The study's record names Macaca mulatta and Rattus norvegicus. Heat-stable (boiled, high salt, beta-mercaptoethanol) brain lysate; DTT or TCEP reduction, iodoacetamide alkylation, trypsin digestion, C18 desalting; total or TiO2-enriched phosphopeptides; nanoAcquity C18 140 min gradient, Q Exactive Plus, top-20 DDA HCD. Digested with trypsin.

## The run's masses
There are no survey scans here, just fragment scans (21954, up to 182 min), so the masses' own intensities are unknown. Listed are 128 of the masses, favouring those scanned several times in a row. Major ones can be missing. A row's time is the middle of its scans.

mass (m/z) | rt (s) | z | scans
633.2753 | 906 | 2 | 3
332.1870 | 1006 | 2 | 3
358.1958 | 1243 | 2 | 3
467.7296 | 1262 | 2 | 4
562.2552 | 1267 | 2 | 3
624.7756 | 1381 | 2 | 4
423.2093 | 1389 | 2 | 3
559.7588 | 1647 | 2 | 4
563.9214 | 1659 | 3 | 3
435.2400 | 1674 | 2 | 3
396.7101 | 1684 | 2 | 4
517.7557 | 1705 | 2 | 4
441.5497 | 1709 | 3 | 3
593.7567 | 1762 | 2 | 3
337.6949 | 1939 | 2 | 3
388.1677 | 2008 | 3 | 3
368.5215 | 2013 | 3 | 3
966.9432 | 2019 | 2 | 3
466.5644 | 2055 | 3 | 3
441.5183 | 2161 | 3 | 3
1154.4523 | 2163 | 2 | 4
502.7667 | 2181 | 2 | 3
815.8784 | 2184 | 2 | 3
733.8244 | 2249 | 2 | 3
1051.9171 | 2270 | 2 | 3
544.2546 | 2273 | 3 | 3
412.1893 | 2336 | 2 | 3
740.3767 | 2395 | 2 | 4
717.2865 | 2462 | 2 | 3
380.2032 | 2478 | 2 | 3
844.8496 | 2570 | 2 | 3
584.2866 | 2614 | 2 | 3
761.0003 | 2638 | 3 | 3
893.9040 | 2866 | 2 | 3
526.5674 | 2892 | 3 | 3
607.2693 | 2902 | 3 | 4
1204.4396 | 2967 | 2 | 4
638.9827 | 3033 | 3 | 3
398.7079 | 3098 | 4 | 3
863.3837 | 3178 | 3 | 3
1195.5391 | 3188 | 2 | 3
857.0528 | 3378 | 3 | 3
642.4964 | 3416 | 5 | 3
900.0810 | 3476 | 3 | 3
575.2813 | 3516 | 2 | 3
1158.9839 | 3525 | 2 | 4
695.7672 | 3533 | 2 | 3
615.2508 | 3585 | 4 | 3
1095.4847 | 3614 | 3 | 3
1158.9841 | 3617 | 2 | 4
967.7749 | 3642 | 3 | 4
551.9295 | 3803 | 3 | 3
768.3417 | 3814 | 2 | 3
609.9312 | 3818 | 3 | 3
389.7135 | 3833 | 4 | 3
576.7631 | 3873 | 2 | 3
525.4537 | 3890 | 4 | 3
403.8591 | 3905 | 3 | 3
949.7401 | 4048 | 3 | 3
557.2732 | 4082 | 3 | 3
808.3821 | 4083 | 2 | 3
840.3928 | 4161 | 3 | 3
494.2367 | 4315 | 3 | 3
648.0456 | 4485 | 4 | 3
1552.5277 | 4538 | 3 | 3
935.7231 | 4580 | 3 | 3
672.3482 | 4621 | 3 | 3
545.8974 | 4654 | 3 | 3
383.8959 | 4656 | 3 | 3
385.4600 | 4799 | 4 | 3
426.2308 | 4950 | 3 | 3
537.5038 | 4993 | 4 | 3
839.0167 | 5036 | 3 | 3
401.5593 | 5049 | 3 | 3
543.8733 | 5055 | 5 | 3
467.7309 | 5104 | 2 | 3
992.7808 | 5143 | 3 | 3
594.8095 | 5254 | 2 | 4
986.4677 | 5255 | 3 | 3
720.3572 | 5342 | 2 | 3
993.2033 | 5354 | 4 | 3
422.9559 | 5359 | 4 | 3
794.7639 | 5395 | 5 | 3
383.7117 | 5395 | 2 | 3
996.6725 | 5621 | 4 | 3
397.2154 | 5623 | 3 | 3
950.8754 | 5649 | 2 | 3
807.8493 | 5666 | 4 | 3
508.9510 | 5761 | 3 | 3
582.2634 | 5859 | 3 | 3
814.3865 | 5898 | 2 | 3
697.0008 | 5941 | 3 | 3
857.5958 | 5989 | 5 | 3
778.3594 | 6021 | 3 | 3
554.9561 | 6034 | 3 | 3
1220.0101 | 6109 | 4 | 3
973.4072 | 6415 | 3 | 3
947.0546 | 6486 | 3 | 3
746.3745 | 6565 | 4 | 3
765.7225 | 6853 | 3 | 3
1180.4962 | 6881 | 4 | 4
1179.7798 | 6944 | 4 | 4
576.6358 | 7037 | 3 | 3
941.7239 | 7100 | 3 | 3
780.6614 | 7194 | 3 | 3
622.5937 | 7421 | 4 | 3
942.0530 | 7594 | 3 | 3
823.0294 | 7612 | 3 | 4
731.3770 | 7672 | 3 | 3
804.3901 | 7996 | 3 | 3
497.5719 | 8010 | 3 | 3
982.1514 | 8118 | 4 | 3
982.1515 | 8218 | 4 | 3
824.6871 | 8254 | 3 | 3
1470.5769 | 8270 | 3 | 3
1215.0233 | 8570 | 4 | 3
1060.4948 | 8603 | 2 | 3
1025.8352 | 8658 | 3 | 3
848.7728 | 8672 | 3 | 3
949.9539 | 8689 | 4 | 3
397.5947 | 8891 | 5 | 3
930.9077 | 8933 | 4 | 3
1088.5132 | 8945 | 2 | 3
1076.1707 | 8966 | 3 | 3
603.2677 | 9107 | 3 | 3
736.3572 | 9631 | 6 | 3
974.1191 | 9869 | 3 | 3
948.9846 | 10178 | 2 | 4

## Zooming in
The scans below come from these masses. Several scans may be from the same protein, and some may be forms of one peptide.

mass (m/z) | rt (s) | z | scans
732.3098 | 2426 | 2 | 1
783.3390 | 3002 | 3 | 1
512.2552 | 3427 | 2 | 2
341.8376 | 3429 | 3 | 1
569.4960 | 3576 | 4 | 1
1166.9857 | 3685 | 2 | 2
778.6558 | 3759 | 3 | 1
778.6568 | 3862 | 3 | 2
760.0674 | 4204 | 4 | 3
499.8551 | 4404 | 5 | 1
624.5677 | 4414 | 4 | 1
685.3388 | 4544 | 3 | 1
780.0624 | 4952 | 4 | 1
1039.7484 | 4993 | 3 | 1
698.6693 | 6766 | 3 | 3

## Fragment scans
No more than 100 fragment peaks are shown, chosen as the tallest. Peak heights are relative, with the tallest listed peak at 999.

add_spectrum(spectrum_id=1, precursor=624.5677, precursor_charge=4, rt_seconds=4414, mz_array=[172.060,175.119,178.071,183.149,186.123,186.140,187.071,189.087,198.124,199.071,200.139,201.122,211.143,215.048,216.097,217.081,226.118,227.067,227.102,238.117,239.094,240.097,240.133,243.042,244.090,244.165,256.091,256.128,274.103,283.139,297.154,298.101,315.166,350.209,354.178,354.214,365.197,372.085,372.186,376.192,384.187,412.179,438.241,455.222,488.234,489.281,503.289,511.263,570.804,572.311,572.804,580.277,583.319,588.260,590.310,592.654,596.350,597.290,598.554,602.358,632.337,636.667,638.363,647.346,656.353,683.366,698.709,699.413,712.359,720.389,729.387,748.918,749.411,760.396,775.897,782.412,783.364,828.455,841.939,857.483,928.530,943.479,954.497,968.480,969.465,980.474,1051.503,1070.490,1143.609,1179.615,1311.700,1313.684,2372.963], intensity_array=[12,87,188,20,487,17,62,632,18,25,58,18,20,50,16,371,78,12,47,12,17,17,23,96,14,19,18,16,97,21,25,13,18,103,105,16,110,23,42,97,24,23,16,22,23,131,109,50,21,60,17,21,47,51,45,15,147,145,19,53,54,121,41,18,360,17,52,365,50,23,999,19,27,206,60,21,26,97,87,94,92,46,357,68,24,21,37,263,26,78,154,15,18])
Plausible peptides:
- SEGEGKPQGEGKPASQAKPESQLR [0.99]
Source protein: Transcription elongation factor A protein-like 3 (TCEAL3, H9FQJ4)
Peak annotations:
* 729.387 = y6
* 189.087 = a2
* 186.123 = int. GK
* 217.081 = b2
* 656.353 = y12²⁺
* 954.497 = y18²⁺
* 760.396 = y22³⁺
* 1311.700 = y12
* 636.667 = y18³⁺
* 365.197 = y6²⁺
* 503.289 = y4
* 274.103 = b3
* 857.483 = y7
* 841.939 = y16²⁺
* 175.119 = y1
* 226.118 = int. PQ
* 187.071 = int. EG
* 572.311 = y10²⁺
* 200.139 = int. AK
* 632.337 = y5
* 588.260 = b6
* 712.359 = y6-NH3
* 227.102 = int. PE
* 583.319 = int. PASQAK
* 372.186 = int. GEGK
* 1143.609 = y10
* 297.154 = int. EGK-H2O
* 199.071 = b2-H2O
* 384.187 = int. PASQ
* 412.179 = int. PQGE
* 455.222 = int. PASQA
* 283.139 = int. PQG
* 748.918 = y14²⁺
* 198.124 = int. PQ-CO
* 315.166 = int. EGK
* 256.091 = b3-H2O
* 647.346 = y12-H2O²⁺
* 256.128 = int. PAS
* 216.097 = int. SQ
* 354.214 = int. KPQ
* 244.090 = int. GEG
* 238.117 = int. PAS-H2O

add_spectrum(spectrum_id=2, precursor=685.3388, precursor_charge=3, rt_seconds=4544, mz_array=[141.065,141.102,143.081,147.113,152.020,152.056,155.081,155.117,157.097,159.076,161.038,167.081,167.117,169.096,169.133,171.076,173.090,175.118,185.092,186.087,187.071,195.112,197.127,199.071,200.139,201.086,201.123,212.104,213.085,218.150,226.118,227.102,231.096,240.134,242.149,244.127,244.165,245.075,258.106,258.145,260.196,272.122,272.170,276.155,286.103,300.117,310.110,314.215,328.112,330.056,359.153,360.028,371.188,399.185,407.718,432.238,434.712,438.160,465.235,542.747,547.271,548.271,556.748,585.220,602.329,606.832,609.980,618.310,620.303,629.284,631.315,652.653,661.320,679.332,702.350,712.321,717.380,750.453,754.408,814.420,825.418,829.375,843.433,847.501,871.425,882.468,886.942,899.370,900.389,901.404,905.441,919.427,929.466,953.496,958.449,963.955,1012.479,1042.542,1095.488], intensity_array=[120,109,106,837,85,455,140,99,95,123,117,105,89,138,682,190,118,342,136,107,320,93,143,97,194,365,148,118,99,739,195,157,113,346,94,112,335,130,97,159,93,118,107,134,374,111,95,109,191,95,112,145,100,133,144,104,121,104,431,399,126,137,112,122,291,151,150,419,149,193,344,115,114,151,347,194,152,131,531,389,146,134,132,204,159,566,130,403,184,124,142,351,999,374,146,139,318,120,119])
Plausible peptides:
- [-17.0265]-QDTQEKEGILPERAEEAK [0.99]
Source protein: Alpha-endosulfine (ENSA, A0A1D5QWW1)
Peak annotations:
* 929.466 = y8
* 147.113 = y1
* 218.150 = y2
* 465.235 = y8²⁺
* 899.370 = b8
* 712.321 = int. PERAEE
* 200.139 = y2-H2O
* 328.112 = b3
* 679.332 = p-H2O³⁺
* 606.832 = y11²⁺
* 201.123 = y2-NH3
* 547.271 = y5
* 585.220 = b5
* 1042.542 = y9
* 359.153 = int. TQE
* 300.117 = a3
* 438.160 = b4-H2O
* 199.071 = a2

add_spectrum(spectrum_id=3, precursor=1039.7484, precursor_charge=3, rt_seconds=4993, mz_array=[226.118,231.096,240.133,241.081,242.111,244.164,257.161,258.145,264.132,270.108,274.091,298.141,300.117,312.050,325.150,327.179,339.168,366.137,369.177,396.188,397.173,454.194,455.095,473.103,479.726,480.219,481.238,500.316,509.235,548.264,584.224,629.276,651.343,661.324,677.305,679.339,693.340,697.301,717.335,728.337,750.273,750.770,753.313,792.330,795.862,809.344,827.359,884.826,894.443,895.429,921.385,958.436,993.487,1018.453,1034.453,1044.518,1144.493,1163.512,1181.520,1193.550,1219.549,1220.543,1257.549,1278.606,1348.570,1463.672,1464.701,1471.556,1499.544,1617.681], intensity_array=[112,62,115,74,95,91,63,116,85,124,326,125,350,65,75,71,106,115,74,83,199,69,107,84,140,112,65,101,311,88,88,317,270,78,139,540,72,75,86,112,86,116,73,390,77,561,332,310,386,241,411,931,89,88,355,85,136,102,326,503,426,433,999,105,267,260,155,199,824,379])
Plausible peptides:
- T[+79.9663]EC[+57.0215]EGKREDEGEPGDEGQLEDEGSQEK [0.90]
Source protein: Transcription elongation factor A protein-like 3 (TCEAL3, H9FQJ4)
Peak annotations:
* 809.344 = y15²⁺
* 1220.543 = y11 iso1
* 1219.549 = y11
* 921.385 = y8
* 792.330 = y7
* 1617.681 = y15
* 1034.453 = y9
* 1348.570 = y12
* 677.305 = y6
* 1144.493 = y10-H2O
* 270.108 = int. PGD
* 258.145 = y2-H2O
* 750.770 = b12²⁺
* 548.264 = y5

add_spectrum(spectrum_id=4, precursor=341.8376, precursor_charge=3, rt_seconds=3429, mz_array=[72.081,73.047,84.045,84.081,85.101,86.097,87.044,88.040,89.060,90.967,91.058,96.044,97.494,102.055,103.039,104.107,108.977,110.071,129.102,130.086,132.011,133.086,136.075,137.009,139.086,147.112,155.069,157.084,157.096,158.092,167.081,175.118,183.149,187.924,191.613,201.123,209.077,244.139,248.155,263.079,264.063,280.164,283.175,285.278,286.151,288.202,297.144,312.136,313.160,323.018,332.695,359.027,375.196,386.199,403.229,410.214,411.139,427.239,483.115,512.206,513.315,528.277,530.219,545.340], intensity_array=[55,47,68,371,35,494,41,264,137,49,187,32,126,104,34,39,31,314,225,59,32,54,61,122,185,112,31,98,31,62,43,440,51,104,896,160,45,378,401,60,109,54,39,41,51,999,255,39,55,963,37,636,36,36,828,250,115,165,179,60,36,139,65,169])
Plausible peptides:
- SRS[+79.9663]PIDLR [0.98]
Source protein: Serine/threonine-protein kinase PRP4 homolog (PRP4K, H9G1E3)
Peak annotations:
* 288.202 = y2
* 403.229 = y3
* 86.097 = Imm-L/I
* 175.118 = y1
* 244.139 = b2
* 88.040 = Imm-D
* 410.214 = b4-H3PO4
* 411.139 = b3
* 157.084 = b3-H3PO4²⁺
* 158.092 = y1-NH3
* 313.160 = b3-H3PO4
* 386.199 = y3-NH3

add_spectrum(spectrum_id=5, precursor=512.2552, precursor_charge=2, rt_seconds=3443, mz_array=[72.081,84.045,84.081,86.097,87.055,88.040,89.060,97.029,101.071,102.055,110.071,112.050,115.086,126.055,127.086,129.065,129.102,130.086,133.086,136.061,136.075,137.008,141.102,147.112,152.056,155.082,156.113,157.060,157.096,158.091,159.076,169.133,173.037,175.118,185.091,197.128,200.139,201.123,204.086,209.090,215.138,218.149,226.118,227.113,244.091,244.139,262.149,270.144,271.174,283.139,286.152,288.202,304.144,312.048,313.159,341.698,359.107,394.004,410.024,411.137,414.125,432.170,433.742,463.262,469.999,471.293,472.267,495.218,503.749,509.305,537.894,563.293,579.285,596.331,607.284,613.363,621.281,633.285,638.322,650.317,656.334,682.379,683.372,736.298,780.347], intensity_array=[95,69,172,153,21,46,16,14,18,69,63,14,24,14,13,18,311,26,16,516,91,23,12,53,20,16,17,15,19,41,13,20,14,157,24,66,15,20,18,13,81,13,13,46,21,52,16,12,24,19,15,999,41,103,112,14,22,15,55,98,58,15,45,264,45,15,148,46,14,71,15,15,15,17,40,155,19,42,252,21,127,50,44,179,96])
Same neutral mass as scan 4, in a different charge state and at about the same time. Shared peaks include scan 4's b2, b3, y1 and y2.
Plausible peptides:
- SRS[+79.9663]PIDLR [0.98]
Source protein: Serine/threonine-protein kinase PRP4 homolog (PRP4K, H9G1E3)
Peak annotations:
* 288.202 = y2
* 463.262 = p-H3PO4²⁺
* 638.322 = b6-H3PO4
* 736.298 = b6
* 175.118 = y1
* 613.363 = y5
* 86.097 = Imm-L/I
* 313.159 = b3-H3PO4
* 411.137 = b3
* 244.139 = b2
* 682.379 = y6-H3PO4
* 227.113 = b2-NH3
* 88.040 = Imm-D
* 158.091 = y1-NH3
* 271.174 = y2-NH3
* 596.331 = y5-NH3
* 262.149 = b5-H3PO4²⁺
* 341.698 = y6-H3PO4²⁺

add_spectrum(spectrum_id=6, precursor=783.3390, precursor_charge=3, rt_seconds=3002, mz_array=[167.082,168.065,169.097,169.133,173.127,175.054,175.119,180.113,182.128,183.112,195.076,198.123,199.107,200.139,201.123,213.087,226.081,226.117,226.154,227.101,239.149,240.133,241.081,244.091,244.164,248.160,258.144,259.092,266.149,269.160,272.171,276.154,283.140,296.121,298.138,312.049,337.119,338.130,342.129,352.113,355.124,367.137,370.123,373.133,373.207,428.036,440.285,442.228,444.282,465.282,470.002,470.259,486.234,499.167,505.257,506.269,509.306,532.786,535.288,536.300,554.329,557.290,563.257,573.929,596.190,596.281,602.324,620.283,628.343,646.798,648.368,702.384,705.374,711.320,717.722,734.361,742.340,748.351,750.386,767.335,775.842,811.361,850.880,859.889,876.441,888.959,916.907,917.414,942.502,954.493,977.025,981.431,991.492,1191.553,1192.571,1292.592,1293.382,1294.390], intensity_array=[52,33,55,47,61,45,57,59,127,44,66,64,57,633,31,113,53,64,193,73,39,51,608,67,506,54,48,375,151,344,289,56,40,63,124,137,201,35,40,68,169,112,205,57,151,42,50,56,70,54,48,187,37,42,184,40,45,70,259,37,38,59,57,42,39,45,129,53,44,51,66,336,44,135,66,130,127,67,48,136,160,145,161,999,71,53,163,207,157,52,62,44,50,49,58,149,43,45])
Plausible peptides:
- QEEENPAEETGEEKQDTQEK [0.99]
Source protein: Alpha-endosulfine (ENSA, A0A1D5QWW1)
Peak annotations:
* 859.889 = y15²⁺
* 241.081 = b2-NH3
* 917.414 = y16²⁺ iso1
* 370.123 = b3-NH3
* 505.257 = y4
* 355.124 = int. EEN-H2O
* 916.907 = y16²⁺
* 850.880 = y15-H2O²⁺
* 775.842 = y13²⁺
* 1292.592 = y11
* 811.361 = y14²⁺
* 767.335 = y13-NH3²⁺
* 711.320 = y12²⁺
* 298.138 = int. PAE
* 876.441 = y7
* 748.351 = y6
* 373.133 = int. EEN
* 276.154 = y2
* 620.283 = y5
* 646.798 = y11²⁺
* 1191.553 = y10
* 258.144 = y2-H2O
* 596.281 = y10²⁺
* 981.431 = y17²⁺
* 499.167 = b4-NH3
* 283.140 = int. NPA

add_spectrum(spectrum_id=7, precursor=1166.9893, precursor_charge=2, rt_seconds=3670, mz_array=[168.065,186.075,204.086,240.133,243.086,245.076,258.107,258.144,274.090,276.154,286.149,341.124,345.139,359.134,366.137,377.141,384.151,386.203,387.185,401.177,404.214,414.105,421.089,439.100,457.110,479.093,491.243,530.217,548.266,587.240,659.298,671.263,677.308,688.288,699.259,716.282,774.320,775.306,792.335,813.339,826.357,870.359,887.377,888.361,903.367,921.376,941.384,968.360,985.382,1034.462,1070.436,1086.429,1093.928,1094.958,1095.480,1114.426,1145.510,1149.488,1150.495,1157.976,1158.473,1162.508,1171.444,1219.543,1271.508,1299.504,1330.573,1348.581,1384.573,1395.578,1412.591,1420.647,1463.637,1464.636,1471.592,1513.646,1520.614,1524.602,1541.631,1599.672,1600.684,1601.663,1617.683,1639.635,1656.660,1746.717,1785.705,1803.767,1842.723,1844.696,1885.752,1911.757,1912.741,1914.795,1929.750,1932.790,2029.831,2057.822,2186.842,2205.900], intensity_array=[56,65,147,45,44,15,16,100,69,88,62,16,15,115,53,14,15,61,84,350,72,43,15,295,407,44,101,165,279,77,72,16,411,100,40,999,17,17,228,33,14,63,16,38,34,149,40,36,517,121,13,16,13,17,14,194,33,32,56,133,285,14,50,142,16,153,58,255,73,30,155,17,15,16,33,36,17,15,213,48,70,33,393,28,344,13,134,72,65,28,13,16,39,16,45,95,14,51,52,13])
Relative to scan 3, this peptide measures about 784.26 Da lighter. Shared peaks include that scan's y5, y6, y7, y8, y9, y11, y12 and y15.
Plausible peptides:
- REDEGEPGDEGQLEDEGSQEK [0.99]
Source protein: Transcription elongation factor A protein-like 3 (TCEAL3, H9FQJ4)
Peak annotations:
* 716.282 = b6
* 985.382 = b9
* 677.308 = y6
* 1617.683 = y15
* 401.177 = b3
* 1656.660 = b15
* 1158.473 = p-NH3²⁺
* 548.266 = y5
* 1348.581 = y12
* 792.335 = y7
* 1541.631 = b14
* 1114.426 = b10
* 530.217 = b4
* 1412.591 = b13
* 1299.504 = b12
* 921.376 = y8
* 1219.543 = y11
* 1785.705 = b16
* 1157.976 = p-H2O²⁺
* 1034.462 = y9
* 491.243 = y4
* 258.144 = y2-H2O
* 688.288 = a6
* 1932.790 = y18
* 276.154 = y2
* 387.185 = y3-NH3
* 587.240 = b5
* 404.214 = y3
* 659.298 = y6-H2O
* 1600.684 = y15-H2O iso1
* 1842.723 = b17
* 870.359 = b8
* 286.149 = b2
* 386.203 = y3-H2O
* 1330.573 = y12-H2O
* 2186.842 = b20
* 2057.822 = b19
* 1171.444 = b11
* 1599.672 = y15-H2O
* 1929.750 = b18
* 699.259 = b6-NH3
* 1912.741 = b18-NH3
* 968.360 = b9-NH3
* 903.367 = y8-H2O
* 813.339 = b7
* 1639.635 = b15-NH3
* 775.306 = y7-NH3
* 774.320 = y7-H2O
* 1520.614 = y14
* 1911.757 = b18-H2O
* 258.107 = int. QE
* 1086.429 = a10
* 1271.508 = a12
* 1914.795 = y18-H2O
* 1524.602 = b14-NH3
* 384.151 = b3-NH3
* 245.076 = int. ED
* 345.139 = int. SQE
* 1162.508 = y10
* 1746.717 = y16
* 1093.928 = b20²⁺

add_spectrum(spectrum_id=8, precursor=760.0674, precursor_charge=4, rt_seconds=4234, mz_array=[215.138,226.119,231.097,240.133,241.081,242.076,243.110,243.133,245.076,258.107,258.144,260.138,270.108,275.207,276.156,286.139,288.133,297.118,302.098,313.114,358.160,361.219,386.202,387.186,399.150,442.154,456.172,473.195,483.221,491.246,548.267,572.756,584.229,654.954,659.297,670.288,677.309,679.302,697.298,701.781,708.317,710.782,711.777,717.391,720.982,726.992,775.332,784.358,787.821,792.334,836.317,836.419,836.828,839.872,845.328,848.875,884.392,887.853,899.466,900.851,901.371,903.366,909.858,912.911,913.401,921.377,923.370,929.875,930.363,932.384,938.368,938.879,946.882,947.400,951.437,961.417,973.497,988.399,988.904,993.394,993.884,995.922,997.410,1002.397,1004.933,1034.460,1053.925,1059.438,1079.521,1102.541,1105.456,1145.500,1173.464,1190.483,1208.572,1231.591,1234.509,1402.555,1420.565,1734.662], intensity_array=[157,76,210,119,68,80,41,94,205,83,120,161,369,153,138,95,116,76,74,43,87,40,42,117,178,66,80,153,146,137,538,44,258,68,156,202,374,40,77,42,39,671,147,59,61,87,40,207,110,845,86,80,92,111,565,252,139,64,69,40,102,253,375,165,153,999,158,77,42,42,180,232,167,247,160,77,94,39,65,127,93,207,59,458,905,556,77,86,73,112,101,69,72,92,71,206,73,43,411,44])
Against scan 3, the neutral mass is about 79.98 Da lighter. Recurring here: scan 3's y5, y6, y7, y8 and y9. Shifted by that mass, divided by the ion's charge: scan 3's b12²⁺ to 710.782.
Plausible peptides:
- TEC[+57.0215]EGKREDEGEPGDEGQLEDEGSQEK [0.99]
Source protein: Transcription elongation factor A protein-like 3 (TCEAL3, H9FQJ4)
Peak annotations:
* 921.377 = y8
* 792.334 = y7
* 710.782 = b12²⁺
* 845.328 = b15²⁺
* 1034.460 = y9
* 548.267 = y5
* 1002.397 = b18²⁺
* 1420.565 = b12
* 909.858 = b16²⁺
* 677.309 = y6
* 270.108 = int. PGD
* 584.229 = int. PGDEGQ
* 903.366 = y8-H2O
* 231.097 = b2
* 245.076 = int. ED
* 938.368 = b17²⁺
* 399.150 = int. EPGD
* 215.138 = int. LE-CO
* 659.297 = y6-H2O
* 276.156 = y2
* 491.246 = y4
* 993.394 = b18-H2O²⁺
* 258.144 = y2-H2O
* 387.186 = y3-NH3
* 787.821 = b14²⁺
* 1105.456 = b9
* 243.133 = int. LE
* 993.884 = b18-NH3²⁺
* 836.828 = b15-NH3²⁺
* 358.160 = int. LED
* 258.107 = int. QE
* 456.172 = int. PGDEG
* 302.098 = int. DEG
* 1234.509 = b10
* 1145.500 = y10-NH3
* 572.756 = y10-H2O²⁺
* 1402.555 = b12-H2O
* 701.781 = b12-H2O²⁺
* 386.202 = y3-H2O
* 900.851 = b16-H2O²⁺

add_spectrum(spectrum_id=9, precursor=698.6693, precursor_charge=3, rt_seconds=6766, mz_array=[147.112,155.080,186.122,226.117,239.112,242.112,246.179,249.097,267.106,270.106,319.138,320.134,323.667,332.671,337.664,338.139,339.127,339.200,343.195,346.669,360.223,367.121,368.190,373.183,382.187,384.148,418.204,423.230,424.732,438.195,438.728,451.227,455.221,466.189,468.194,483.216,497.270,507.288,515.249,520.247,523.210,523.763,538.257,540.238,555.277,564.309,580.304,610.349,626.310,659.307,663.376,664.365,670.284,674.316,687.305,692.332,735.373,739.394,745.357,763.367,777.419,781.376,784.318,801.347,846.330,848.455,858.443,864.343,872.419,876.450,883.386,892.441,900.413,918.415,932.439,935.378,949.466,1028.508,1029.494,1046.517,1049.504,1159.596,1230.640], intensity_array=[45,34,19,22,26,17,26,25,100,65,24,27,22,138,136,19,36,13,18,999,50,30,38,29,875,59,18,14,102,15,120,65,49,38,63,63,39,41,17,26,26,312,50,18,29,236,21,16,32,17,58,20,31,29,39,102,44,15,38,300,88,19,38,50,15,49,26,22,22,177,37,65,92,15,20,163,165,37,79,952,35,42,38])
Plausible peptides:
- QGTGSLSESSIPSVSDTSTPR isolated at M+1 [0.55]
- Q[+0.9840]GTGSLSESSIPSVSDTSTPR [0.05]
Source protein: Voltage-dependent R-type calcium channel subunit alpha (CACNA1E, F7GGV6), if the peptide is right
Peak annotations (top candidate):
* 1046.517 = y10
* 382.187 = y7²⁺
* 523.763 = y10²⁺
* 763.367 = y7
* 949.466 = y9
* 692.332 = p-H2O³⁺
* 1029.494 = b11-H2O
* 270.106 = b3-NH3
* 1159.596 = y11
* 745.357 = y7-H2O
* 1028.508 = y10-H2O
* 373.183 = y7-H2O²⁺
* 580.304 = y11²⁺
* 932.439 = y9-NH3
* 659.307 = y6-NH3
* 515.249 = y10-NH3²⁺

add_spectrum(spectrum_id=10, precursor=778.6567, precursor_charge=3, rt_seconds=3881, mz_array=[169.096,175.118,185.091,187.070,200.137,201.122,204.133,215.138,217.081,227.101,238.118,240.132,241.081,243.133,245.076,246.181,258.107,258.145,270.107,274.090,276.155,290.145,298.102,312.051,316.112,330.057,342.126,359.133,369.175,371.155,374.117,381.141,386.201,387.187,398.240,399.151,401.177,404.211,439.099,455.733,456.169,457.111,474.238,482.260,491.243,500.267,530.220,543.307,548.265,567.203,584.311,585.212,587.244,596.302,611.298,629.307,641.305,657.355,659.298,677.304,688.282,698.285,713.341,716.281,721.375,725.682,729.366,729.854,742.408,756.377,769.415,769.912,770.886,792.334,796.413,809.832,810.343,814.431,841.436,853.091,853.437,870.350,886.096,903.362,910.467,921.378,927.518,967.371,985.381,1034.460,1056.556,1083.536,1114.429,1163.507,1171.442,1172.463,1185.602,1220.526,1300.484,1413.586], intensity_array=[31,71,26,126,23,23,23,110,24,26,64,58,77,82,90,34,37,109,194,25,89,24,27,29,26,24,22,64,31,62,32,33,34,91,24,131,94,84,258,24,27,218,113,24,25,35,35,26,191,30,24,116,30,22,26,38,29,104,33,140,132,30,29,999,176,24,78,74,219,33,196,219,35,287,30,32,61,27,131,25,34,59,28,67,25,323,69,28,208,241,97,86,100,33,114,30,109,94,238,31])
Relative to scan 7, the neutral mass is about 0.98 Da heavier. Shared peaks include that scan's y2, y3, y4, y5, y6, y7, y8 and y9. Shifted by that mass: that scan's b12 to 1300.484, b13 to 1413.586, y10 to 1163.507, y11 to 1220.526.
Plausible peptides:
- REDEGEPGDEGQ[+0.9840]LEDEGSQEK [0.99]
Source protein: Transcription elongation factor A protein-like 3 (TCEAL3, H9FQJ4)
Peak annotations:
* 716.281 = b6
* 921.378 = y8
* 792.334 = y7
* 1034.460 = y9
* 1300.484 = b12
* 985.381 = b9
* 270.107 = int. PGD
* 548.265 = y5
* 677.304 = y6
* 399.151 = int. EPGD
* 187.070 = int. EG
* 585.212 = int. PGDEGQ[+0.9840]
* 1171.442 = b11
* 215.138 = int. Q[+0.9840]L-CO
* 258.145 = y2-H2O
* 1114.429 = b10
* 401.177 = b3
* 1220.526 = y11
* 387.187 = y3-NH3
* 245.076 = int. ED
* 276.155 = y2
* 404.211 = y3
* 243.133 = int. Q[+0.9840]L
* 903.362 = y8-H2O
* 870.350 = b8
* 258.107 = int. QE
* 530.220 = b4
* 386.201 = y3-H2O
* 659.298 = y6-H2O
* 1163.507 = y10
* 809.832 = y15²⁺
* 374.117 = int. EDE
* 1413.586 = b13
* 587.244 = b5
* 967.371 = b9-H2O
* 298.102 = int. EGE-H2O
* 456.169 = int. PGDEG
* 316.112 = int. EGE
* 227.101 = int. EP
* 491.243 = y4
* 217.081 = int. ED-CO

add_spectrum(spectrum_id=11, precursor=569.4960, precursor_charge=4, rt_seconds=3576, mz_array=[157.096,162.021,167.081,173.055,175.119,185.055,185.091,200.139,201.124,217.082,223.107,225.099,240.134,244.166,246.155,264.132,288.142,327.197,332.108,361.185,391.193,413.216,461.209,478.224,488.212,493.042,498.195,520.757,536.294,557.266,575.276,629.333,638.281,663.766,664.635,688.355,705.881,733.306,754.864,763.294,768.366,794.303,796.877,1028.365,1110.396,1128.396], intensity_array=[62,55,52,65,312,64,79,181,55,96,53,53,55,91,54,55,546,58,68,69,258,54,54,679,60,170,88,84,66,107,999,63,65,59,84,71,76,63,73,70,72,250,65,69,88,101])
Plausible peptides:
- DGESHEENETKSEDLPSSER [0.90]
Source protein: Caveolae associated protein 2 (CAVIN2, F7BLE8)
Peak annotations:
* 575.276 = y5
* 478.224 = y4
* 288.142 = y5²⁺
* 175.119 = y1
* 391.193 = y3
* 794.303 = b14²⁺
* 557.266 = y5-H2O
* 1128.396 = b10
* 217.082 = int. ES
* 1110.396 = b10-H2O
* 185.091 = int. PS
* 688.355 = y6
* 332.108 = int. SED
* 173.055 = b2
* 157.096 = int. PS-CO
* 225.099 = int. SH
* 167.081 = int. PS-H2O

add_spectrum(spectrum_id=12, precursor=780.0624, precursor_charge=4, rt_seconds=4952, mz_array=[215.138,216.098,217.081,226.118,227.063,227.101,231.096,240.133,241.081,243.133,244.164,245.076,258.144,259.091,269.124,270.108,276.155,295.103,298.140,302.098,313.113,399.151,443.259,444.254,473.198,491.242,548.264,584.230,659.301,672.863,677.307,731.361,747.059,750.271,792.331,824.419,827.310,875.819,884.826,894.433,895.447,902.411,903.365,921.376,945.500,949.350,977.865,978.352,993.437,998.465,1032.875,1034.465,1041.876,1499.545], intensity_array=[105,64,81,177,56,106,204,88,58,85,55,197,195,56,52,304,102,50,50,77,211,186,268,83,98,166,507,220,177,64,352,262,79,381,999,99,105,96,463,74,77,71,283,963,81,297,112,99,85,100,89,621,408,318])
Same neutral mass as scan 3, at another charge. The peaks in common include scan 3's y5, y6, y7, y8 and y9.
Plausible peptides:
- T[+79.9663]EC[+57.0215]EGKREDEGEPGDEGQLEDEGSQEK [0.90]
Source protein: Transcription elongation factor A protein-like 3 (TCEAL3, H9FQJ4)
Peak annotations:
* 792.331 = y7
* 921.376 = y8
* 1034.465 = y9
* 548.264 = y5
* 677.307 = y6
* 270.108 = int. PGD
* 903.365 = y8-H2O
* 584.230 = int. PGDEGQ
* 245.076 = int. ED
* 258.144 = y2-H2O
* 399.151 = int. EPGD
* 659.301 = y6-H2O
* 491.242 = y4
* 227.101 = int. EP
* 215.138 = int. LE-CO
* 276.155 = y2
* 978.352 = b17²⁺
* 243.133 = int. LE
* 217.081 = int. ED-CO
* 302.098 = int. DEG
* 216.098 = int. SQ
* 227.063 = int. ED-H2O

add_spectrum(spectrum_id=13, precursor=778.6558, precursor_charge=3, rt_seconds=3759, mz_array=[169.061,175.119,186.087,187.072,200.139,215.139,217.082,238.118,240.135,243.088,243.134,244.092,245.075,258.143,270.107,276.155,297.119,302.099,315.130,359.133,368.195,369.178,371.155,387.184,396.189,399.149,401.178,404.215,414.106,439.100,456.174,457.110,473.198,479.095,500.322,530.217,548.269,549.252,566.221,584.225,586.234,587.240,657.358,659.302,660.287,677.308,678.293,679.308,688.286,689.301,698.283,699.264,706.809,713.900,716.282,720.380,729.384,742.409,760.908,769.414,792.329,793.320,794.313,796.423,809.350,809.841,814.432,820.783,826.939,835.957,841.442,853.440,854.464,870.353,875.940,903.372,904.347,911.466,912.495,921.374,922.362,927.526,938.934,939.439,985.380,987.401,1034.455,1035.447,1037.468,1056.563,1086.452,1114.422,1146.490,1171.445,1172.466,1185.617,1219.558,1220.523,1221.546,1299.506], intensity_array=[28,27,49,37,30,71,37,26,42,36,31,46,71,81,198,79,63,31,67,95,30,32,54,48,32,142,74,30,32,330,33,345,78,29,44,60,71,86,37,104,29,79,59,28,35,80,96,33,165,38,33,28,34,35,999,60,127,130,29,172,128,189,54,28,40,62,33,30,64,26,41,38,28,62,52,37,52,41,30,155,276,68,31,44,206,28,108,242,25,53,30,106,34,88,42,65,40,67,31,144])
Plausible peptides:
- REDEGEPGDEGQLEDEGSQ[+0.9840]EK [0.50]
- REDEGEPGDEGQLEDEGSQEK isolated at M+1 [0.25]
Source protein: Transcription elongation factor A protein-like 3 (TCEAL3, H9FQJ4), if the peptide is right
Peak annotations (top candidate):
* 716.282 = b6
* 922.362 = y8
* 1035.447 = y9
* 985.380 = b9
* 270.107 = int. PGD
* 793.320 = y7
* 688.286 = a6
* 1299.506 = b12
* 399.149 = int. EPGD
* 1114.422 = b10
* 678.293 = y6
* 1171.445 = b11
* 549.252 = y5
* 258.143 = y2-H2O
* 587.240 = b5
* 276.155 = y2
* 401.178 = b3
* 215.139 = int. LE-CO
* 245.075 = int. ED
* 315.130 = int. EGQ
* 1220.523 = y11
* 297.119 = int. EGQ-H2O
* 870.353 = b8
* 809.841 = y15²⁺
* 530.217 = b4
* 904.347 = y8-H2O
* 186.087 = int. GQ
* 387.184 = y3-H2O
* 217.082 = int. SQ[+0.9840]
* 187.072 = int. EG
* 660.287 = y6-H2O
* 706.809 = b13²⁺
* 1146.490 = y10-NH3
* 456.174 = int. PGDEG
* 698.283 = b6-H2O
* 243.134 = int. LE
* 302.099 = int. DEG
* 586.234 = b11²⁺
* 169.061 = int. EG-H2O
* 699.264 = b6-NH3

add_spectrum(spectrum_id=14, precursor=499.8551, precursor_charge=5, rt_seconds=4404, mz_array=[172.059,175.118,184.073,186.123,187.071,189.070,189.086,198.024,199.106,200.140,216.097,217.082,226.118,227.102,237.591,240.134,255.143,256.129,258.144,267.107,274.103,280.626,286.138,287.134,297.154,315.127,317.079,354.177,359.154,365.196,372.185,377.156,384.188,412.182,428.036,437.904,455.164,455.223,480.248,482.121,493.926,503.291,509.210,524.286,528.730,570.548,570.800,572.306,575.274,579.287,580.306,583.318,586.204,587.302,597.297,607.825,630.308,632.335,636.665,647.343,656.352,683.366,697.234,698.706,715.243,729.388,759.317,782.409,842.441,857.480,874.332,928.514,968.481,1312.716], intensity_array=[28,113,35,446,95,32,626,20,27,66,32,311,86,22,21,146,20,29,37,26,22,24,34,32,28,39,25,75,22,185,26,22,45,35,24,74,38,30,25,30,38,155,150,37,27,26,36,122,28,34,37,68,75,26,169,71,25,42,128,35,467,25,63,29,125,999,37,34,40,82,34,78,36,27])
The same neutral mass as scan 1, in a different charge state and at about the same time. Recurring here: that scan's y4, y5, y6, y6²⁺, y7, y10²⁺, y12²⁺ and y18³⁺.
Plausible peptides:
- SEGEGKPQGEGKPASQAKPESQLR [0.99]
Source protein: Transcription elongation factor A protein-like 3 (TCEAL3, H9FQJ4)
Peak annotations:
* 729.388 = y6
* 189.086 = a2
* 656.352 = y12²⁺
* 186.123 = int. GK
* 217.082 = b2
* 365.196 = y6²⁺
* 597.297 = int. PQGEGK
* 503.291 = y4
* 636.665 = y18³⁺
* 572.306 = y10²⁺
* 175.118 = y1
* 187.071 = int. EG
* 226.118 = int. PQ
* 857.480 = y7
* 928.514 = y8
* 437.904 = y12³⁺
* 607.825 = y11²⁺
* 583.318 = int. PASQAK
* 200.140 = int. AK
* 384.188 = int. PASQ
* 632.335 = y5
* 315.127 = int. QGE
* 412.182 = int. PQGE
* 647.343 = y12-H2O²⁺
* 287.134 = int. ASQ
* 216.097 = int. SQ
* 455.223 = int. PASQA
* 256.129 = int. PAS
* 528.730 = b11²⁺
* 199.106 = int. PE-CO
* 372.185 = int. GEGK
* 274.103 = b3
* 227.102 = int. PE

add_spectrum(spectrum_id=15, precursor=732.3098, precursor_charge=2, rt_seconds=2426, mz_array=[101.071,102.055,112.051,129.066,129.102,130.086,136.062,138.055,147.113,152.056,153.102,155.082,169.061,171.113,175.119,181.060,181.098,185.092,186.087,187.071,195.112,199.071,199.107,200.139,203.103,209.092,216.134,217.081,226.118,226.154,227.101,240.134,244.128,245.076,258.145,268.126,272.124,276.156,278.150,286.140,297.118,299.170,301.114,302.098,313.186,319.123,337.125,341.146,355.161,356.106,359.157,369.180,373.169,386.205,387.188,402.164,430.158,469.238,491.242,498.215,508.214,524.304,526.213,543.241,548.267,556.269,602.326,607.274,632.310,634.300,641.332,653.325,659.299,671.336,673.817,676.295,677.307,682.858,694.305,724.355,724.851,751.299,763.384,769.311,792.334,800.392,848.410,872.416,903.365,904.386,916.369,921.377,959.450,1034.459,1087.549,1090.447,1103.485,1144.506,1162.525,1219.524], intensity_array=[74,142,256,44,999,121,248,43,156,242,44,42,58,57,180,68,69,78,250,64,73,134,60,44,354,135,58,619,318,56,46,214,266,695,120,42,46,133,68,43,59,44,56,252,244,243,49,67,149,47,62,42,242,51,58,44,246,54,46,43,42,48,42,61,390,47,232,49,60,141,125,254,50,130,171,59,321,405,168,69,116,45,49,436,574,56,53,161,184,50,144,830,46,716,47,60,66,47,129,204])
Against scan 7, this peptide measures about 869.36 Da lighter. Recurring here: that scan's y4, y5, y6, y7, y8, y9, y10 and y11. Shifted by that mass: that scan's b13 to 543.241 (b5 here).
Plausible peptides:
- DEGQLEDEGSQEK [0.99]
Source protein: Transcription elongation factor A protein-like 3 (TCEAL3, H9FQJ4)
Peak annotations:
* 129.102 = y1-H2O
* 921.377 = y8
* 1034.459 = y9
* 245.076 = b2
* 217.081 = a2
* 792.334 = y7
* 769.311 = b7-H2O
* 548.267 = y5
* 677.307 = y6
* 302.098 = b3
* 186.087 = int. GQ
* 430.158 = b4
* 1219.524 = y11
* 903.365 = y8-H2O
* 147.113 = y1
* 102.055 = Imm-E
* 276.156 = y2
* 1162.525 = y10
* 130.086 = y1-NH3
* 258.145 = y2-H2O
* 101.071 = Imm-Q
* 187.071 = int. EG
* 543.241 = b5
* 169.061 = int. EG-H2O
* 387.188 = y3-NH3
* 386.205 = y3-H2O
* 659.299 = y6-H2O
* 1144.506 = y10-H2O
* 491.242 = y4
* 299.170 = int. GQL
* 402.164 = a4
* 526.213 = b5-NH3

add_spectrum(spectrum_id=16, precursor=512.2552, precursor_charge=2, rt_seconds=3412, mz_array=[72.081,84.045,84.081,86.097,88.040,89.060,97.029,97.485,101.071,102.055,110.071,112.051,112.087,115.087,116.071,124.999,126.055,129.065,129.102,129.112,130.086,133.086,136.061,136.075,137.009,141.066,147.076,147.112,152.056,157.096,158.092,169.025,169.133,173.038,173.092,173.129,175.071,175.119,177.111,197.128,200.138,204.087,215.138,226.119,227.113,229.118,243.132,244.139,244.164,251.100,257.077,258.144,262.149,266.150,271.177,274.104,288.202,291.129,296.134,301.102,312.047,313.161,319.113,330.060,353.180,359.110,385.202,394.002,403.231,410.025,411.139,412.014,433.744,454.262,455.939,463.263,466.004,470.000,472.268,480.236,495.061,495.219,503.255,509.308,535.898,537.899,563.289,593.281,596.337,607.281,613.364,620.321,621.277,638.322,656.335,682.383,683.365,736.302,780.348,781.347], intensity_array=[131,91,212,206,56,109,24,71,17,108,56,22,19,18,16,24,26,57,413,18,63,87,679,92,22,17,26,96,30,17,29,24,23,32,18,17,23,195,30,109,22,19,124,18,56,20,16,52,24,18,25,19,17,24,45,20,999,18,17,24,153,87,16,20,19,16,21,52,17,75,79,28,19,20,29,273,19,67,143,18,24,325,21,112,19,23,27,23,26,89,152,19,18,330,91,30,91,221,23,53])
Same precursor as scan 5. Recurring here: that scan's b2, b3, b6, y1, y2 and y5.
Plausible peptides:
- SRS[+79.9663]PIDLR [0.95]
Source protein: Serine/threonine-protein kinase PRP4 homolog (PRP4K, H9G1E3)
Peak annotations:
* 288.202 = y2
* 638.322 = b6-H3PO4
* 463.263 = p-H3PO4²⁺
* 736.302 = b6
* 86.097 = Imm-L/I
* 175.119 = y1
* 613.364 = y5
* 313.161 = b3-H3PO4
* 411.139 = b3
* 88.040 = Imm-D
* 227.113 = b2-NH3
* 244.139 = b2
* 271.177 = y2-NH3
* 682.383 = y6-H3PO4
* 158.092 = y1-NH3
* 596.337 = y5-NH3
* 593.281 = a5
* 503.255 = p-H2O²⁺
* 112.087 = Imm-R-NH3
* 621.277 = b5
* 129.112 = Imm-R
* 403.231 = y3
* 262.149 = b5-H3PO4²⁺

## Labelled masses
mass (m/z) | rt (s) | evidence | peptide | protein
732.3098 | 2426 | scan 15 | DEGQLEDEGSQEK | TCEAL3
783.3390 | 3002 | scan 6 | QEEENPAEETGEEKQDTQEK | ENSA
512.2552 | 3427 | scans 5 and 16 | SRS[+79.9663]PIDLR | PRP4K
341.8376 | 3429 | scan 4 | SRS[+79.9663]PIDLR | PRP4K
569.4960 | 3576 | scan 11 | DGESHEENETKSEDLPSSER | CAVIN2
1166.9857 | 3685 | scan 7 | REDEGEPGDEGQLEDEGSQEK | TCEAL3
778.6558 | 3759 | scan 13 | REDEGEPGDEGQLEDEGSQ[+0.9840]EK (only a guess) | TCEAL3, if the peptide is right
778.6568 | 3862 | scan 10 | REDEGEPGDEGQ[+0.9840]LEDEGSQEK | TCEAL3
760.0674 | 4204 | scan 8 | TEC[+57.0215]EGKREDEGEPGDEGQLEDEGSQEK | TCEAL3
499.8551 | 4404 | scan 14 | SEGEGKPQGEGKPASQAKPESQLR | TCEAL3
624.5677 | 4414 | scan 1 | SEGEGKPQGEGKPASQAKPESQLR | TCEAL3
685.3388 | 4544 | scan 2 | [-17.0265]-QDTQEKEGILPERAEEAK | ENSA
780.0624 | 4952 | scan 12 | T[+79.9663]EC[+57.0215]EGKREDEGEPGDEGQLEDEGSQEK | TCEAL3
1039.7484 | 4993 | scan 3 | T[+79.9663]EC[+57.0215]EGKREDEGEPGDEGQLEDEGSQEK | TCEAL3
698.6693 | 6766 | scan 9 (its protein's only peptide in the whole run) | QGTGSLSESSIPSVSDTSTPR isolated at M+1 (uncertain) | CACNA1E, if the peptide is right (rests on one peptide)

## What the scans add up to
- Scans 1, 3, 7, 8, 10, 12, 14 and 15: 4 peptides of Transcription elongation factor A protein-like 3 (TCEAL3, H9FQJ4). These scans cover residues 42-68 and 72-95 of its 200 residues. Scan 13 may belong here too.
- Scans 2 and 6: 2 peptides of Alpha-endosulfine (ENSA, A0A1D5QWW1). These scans cover residues 5-36 of its 159 residues.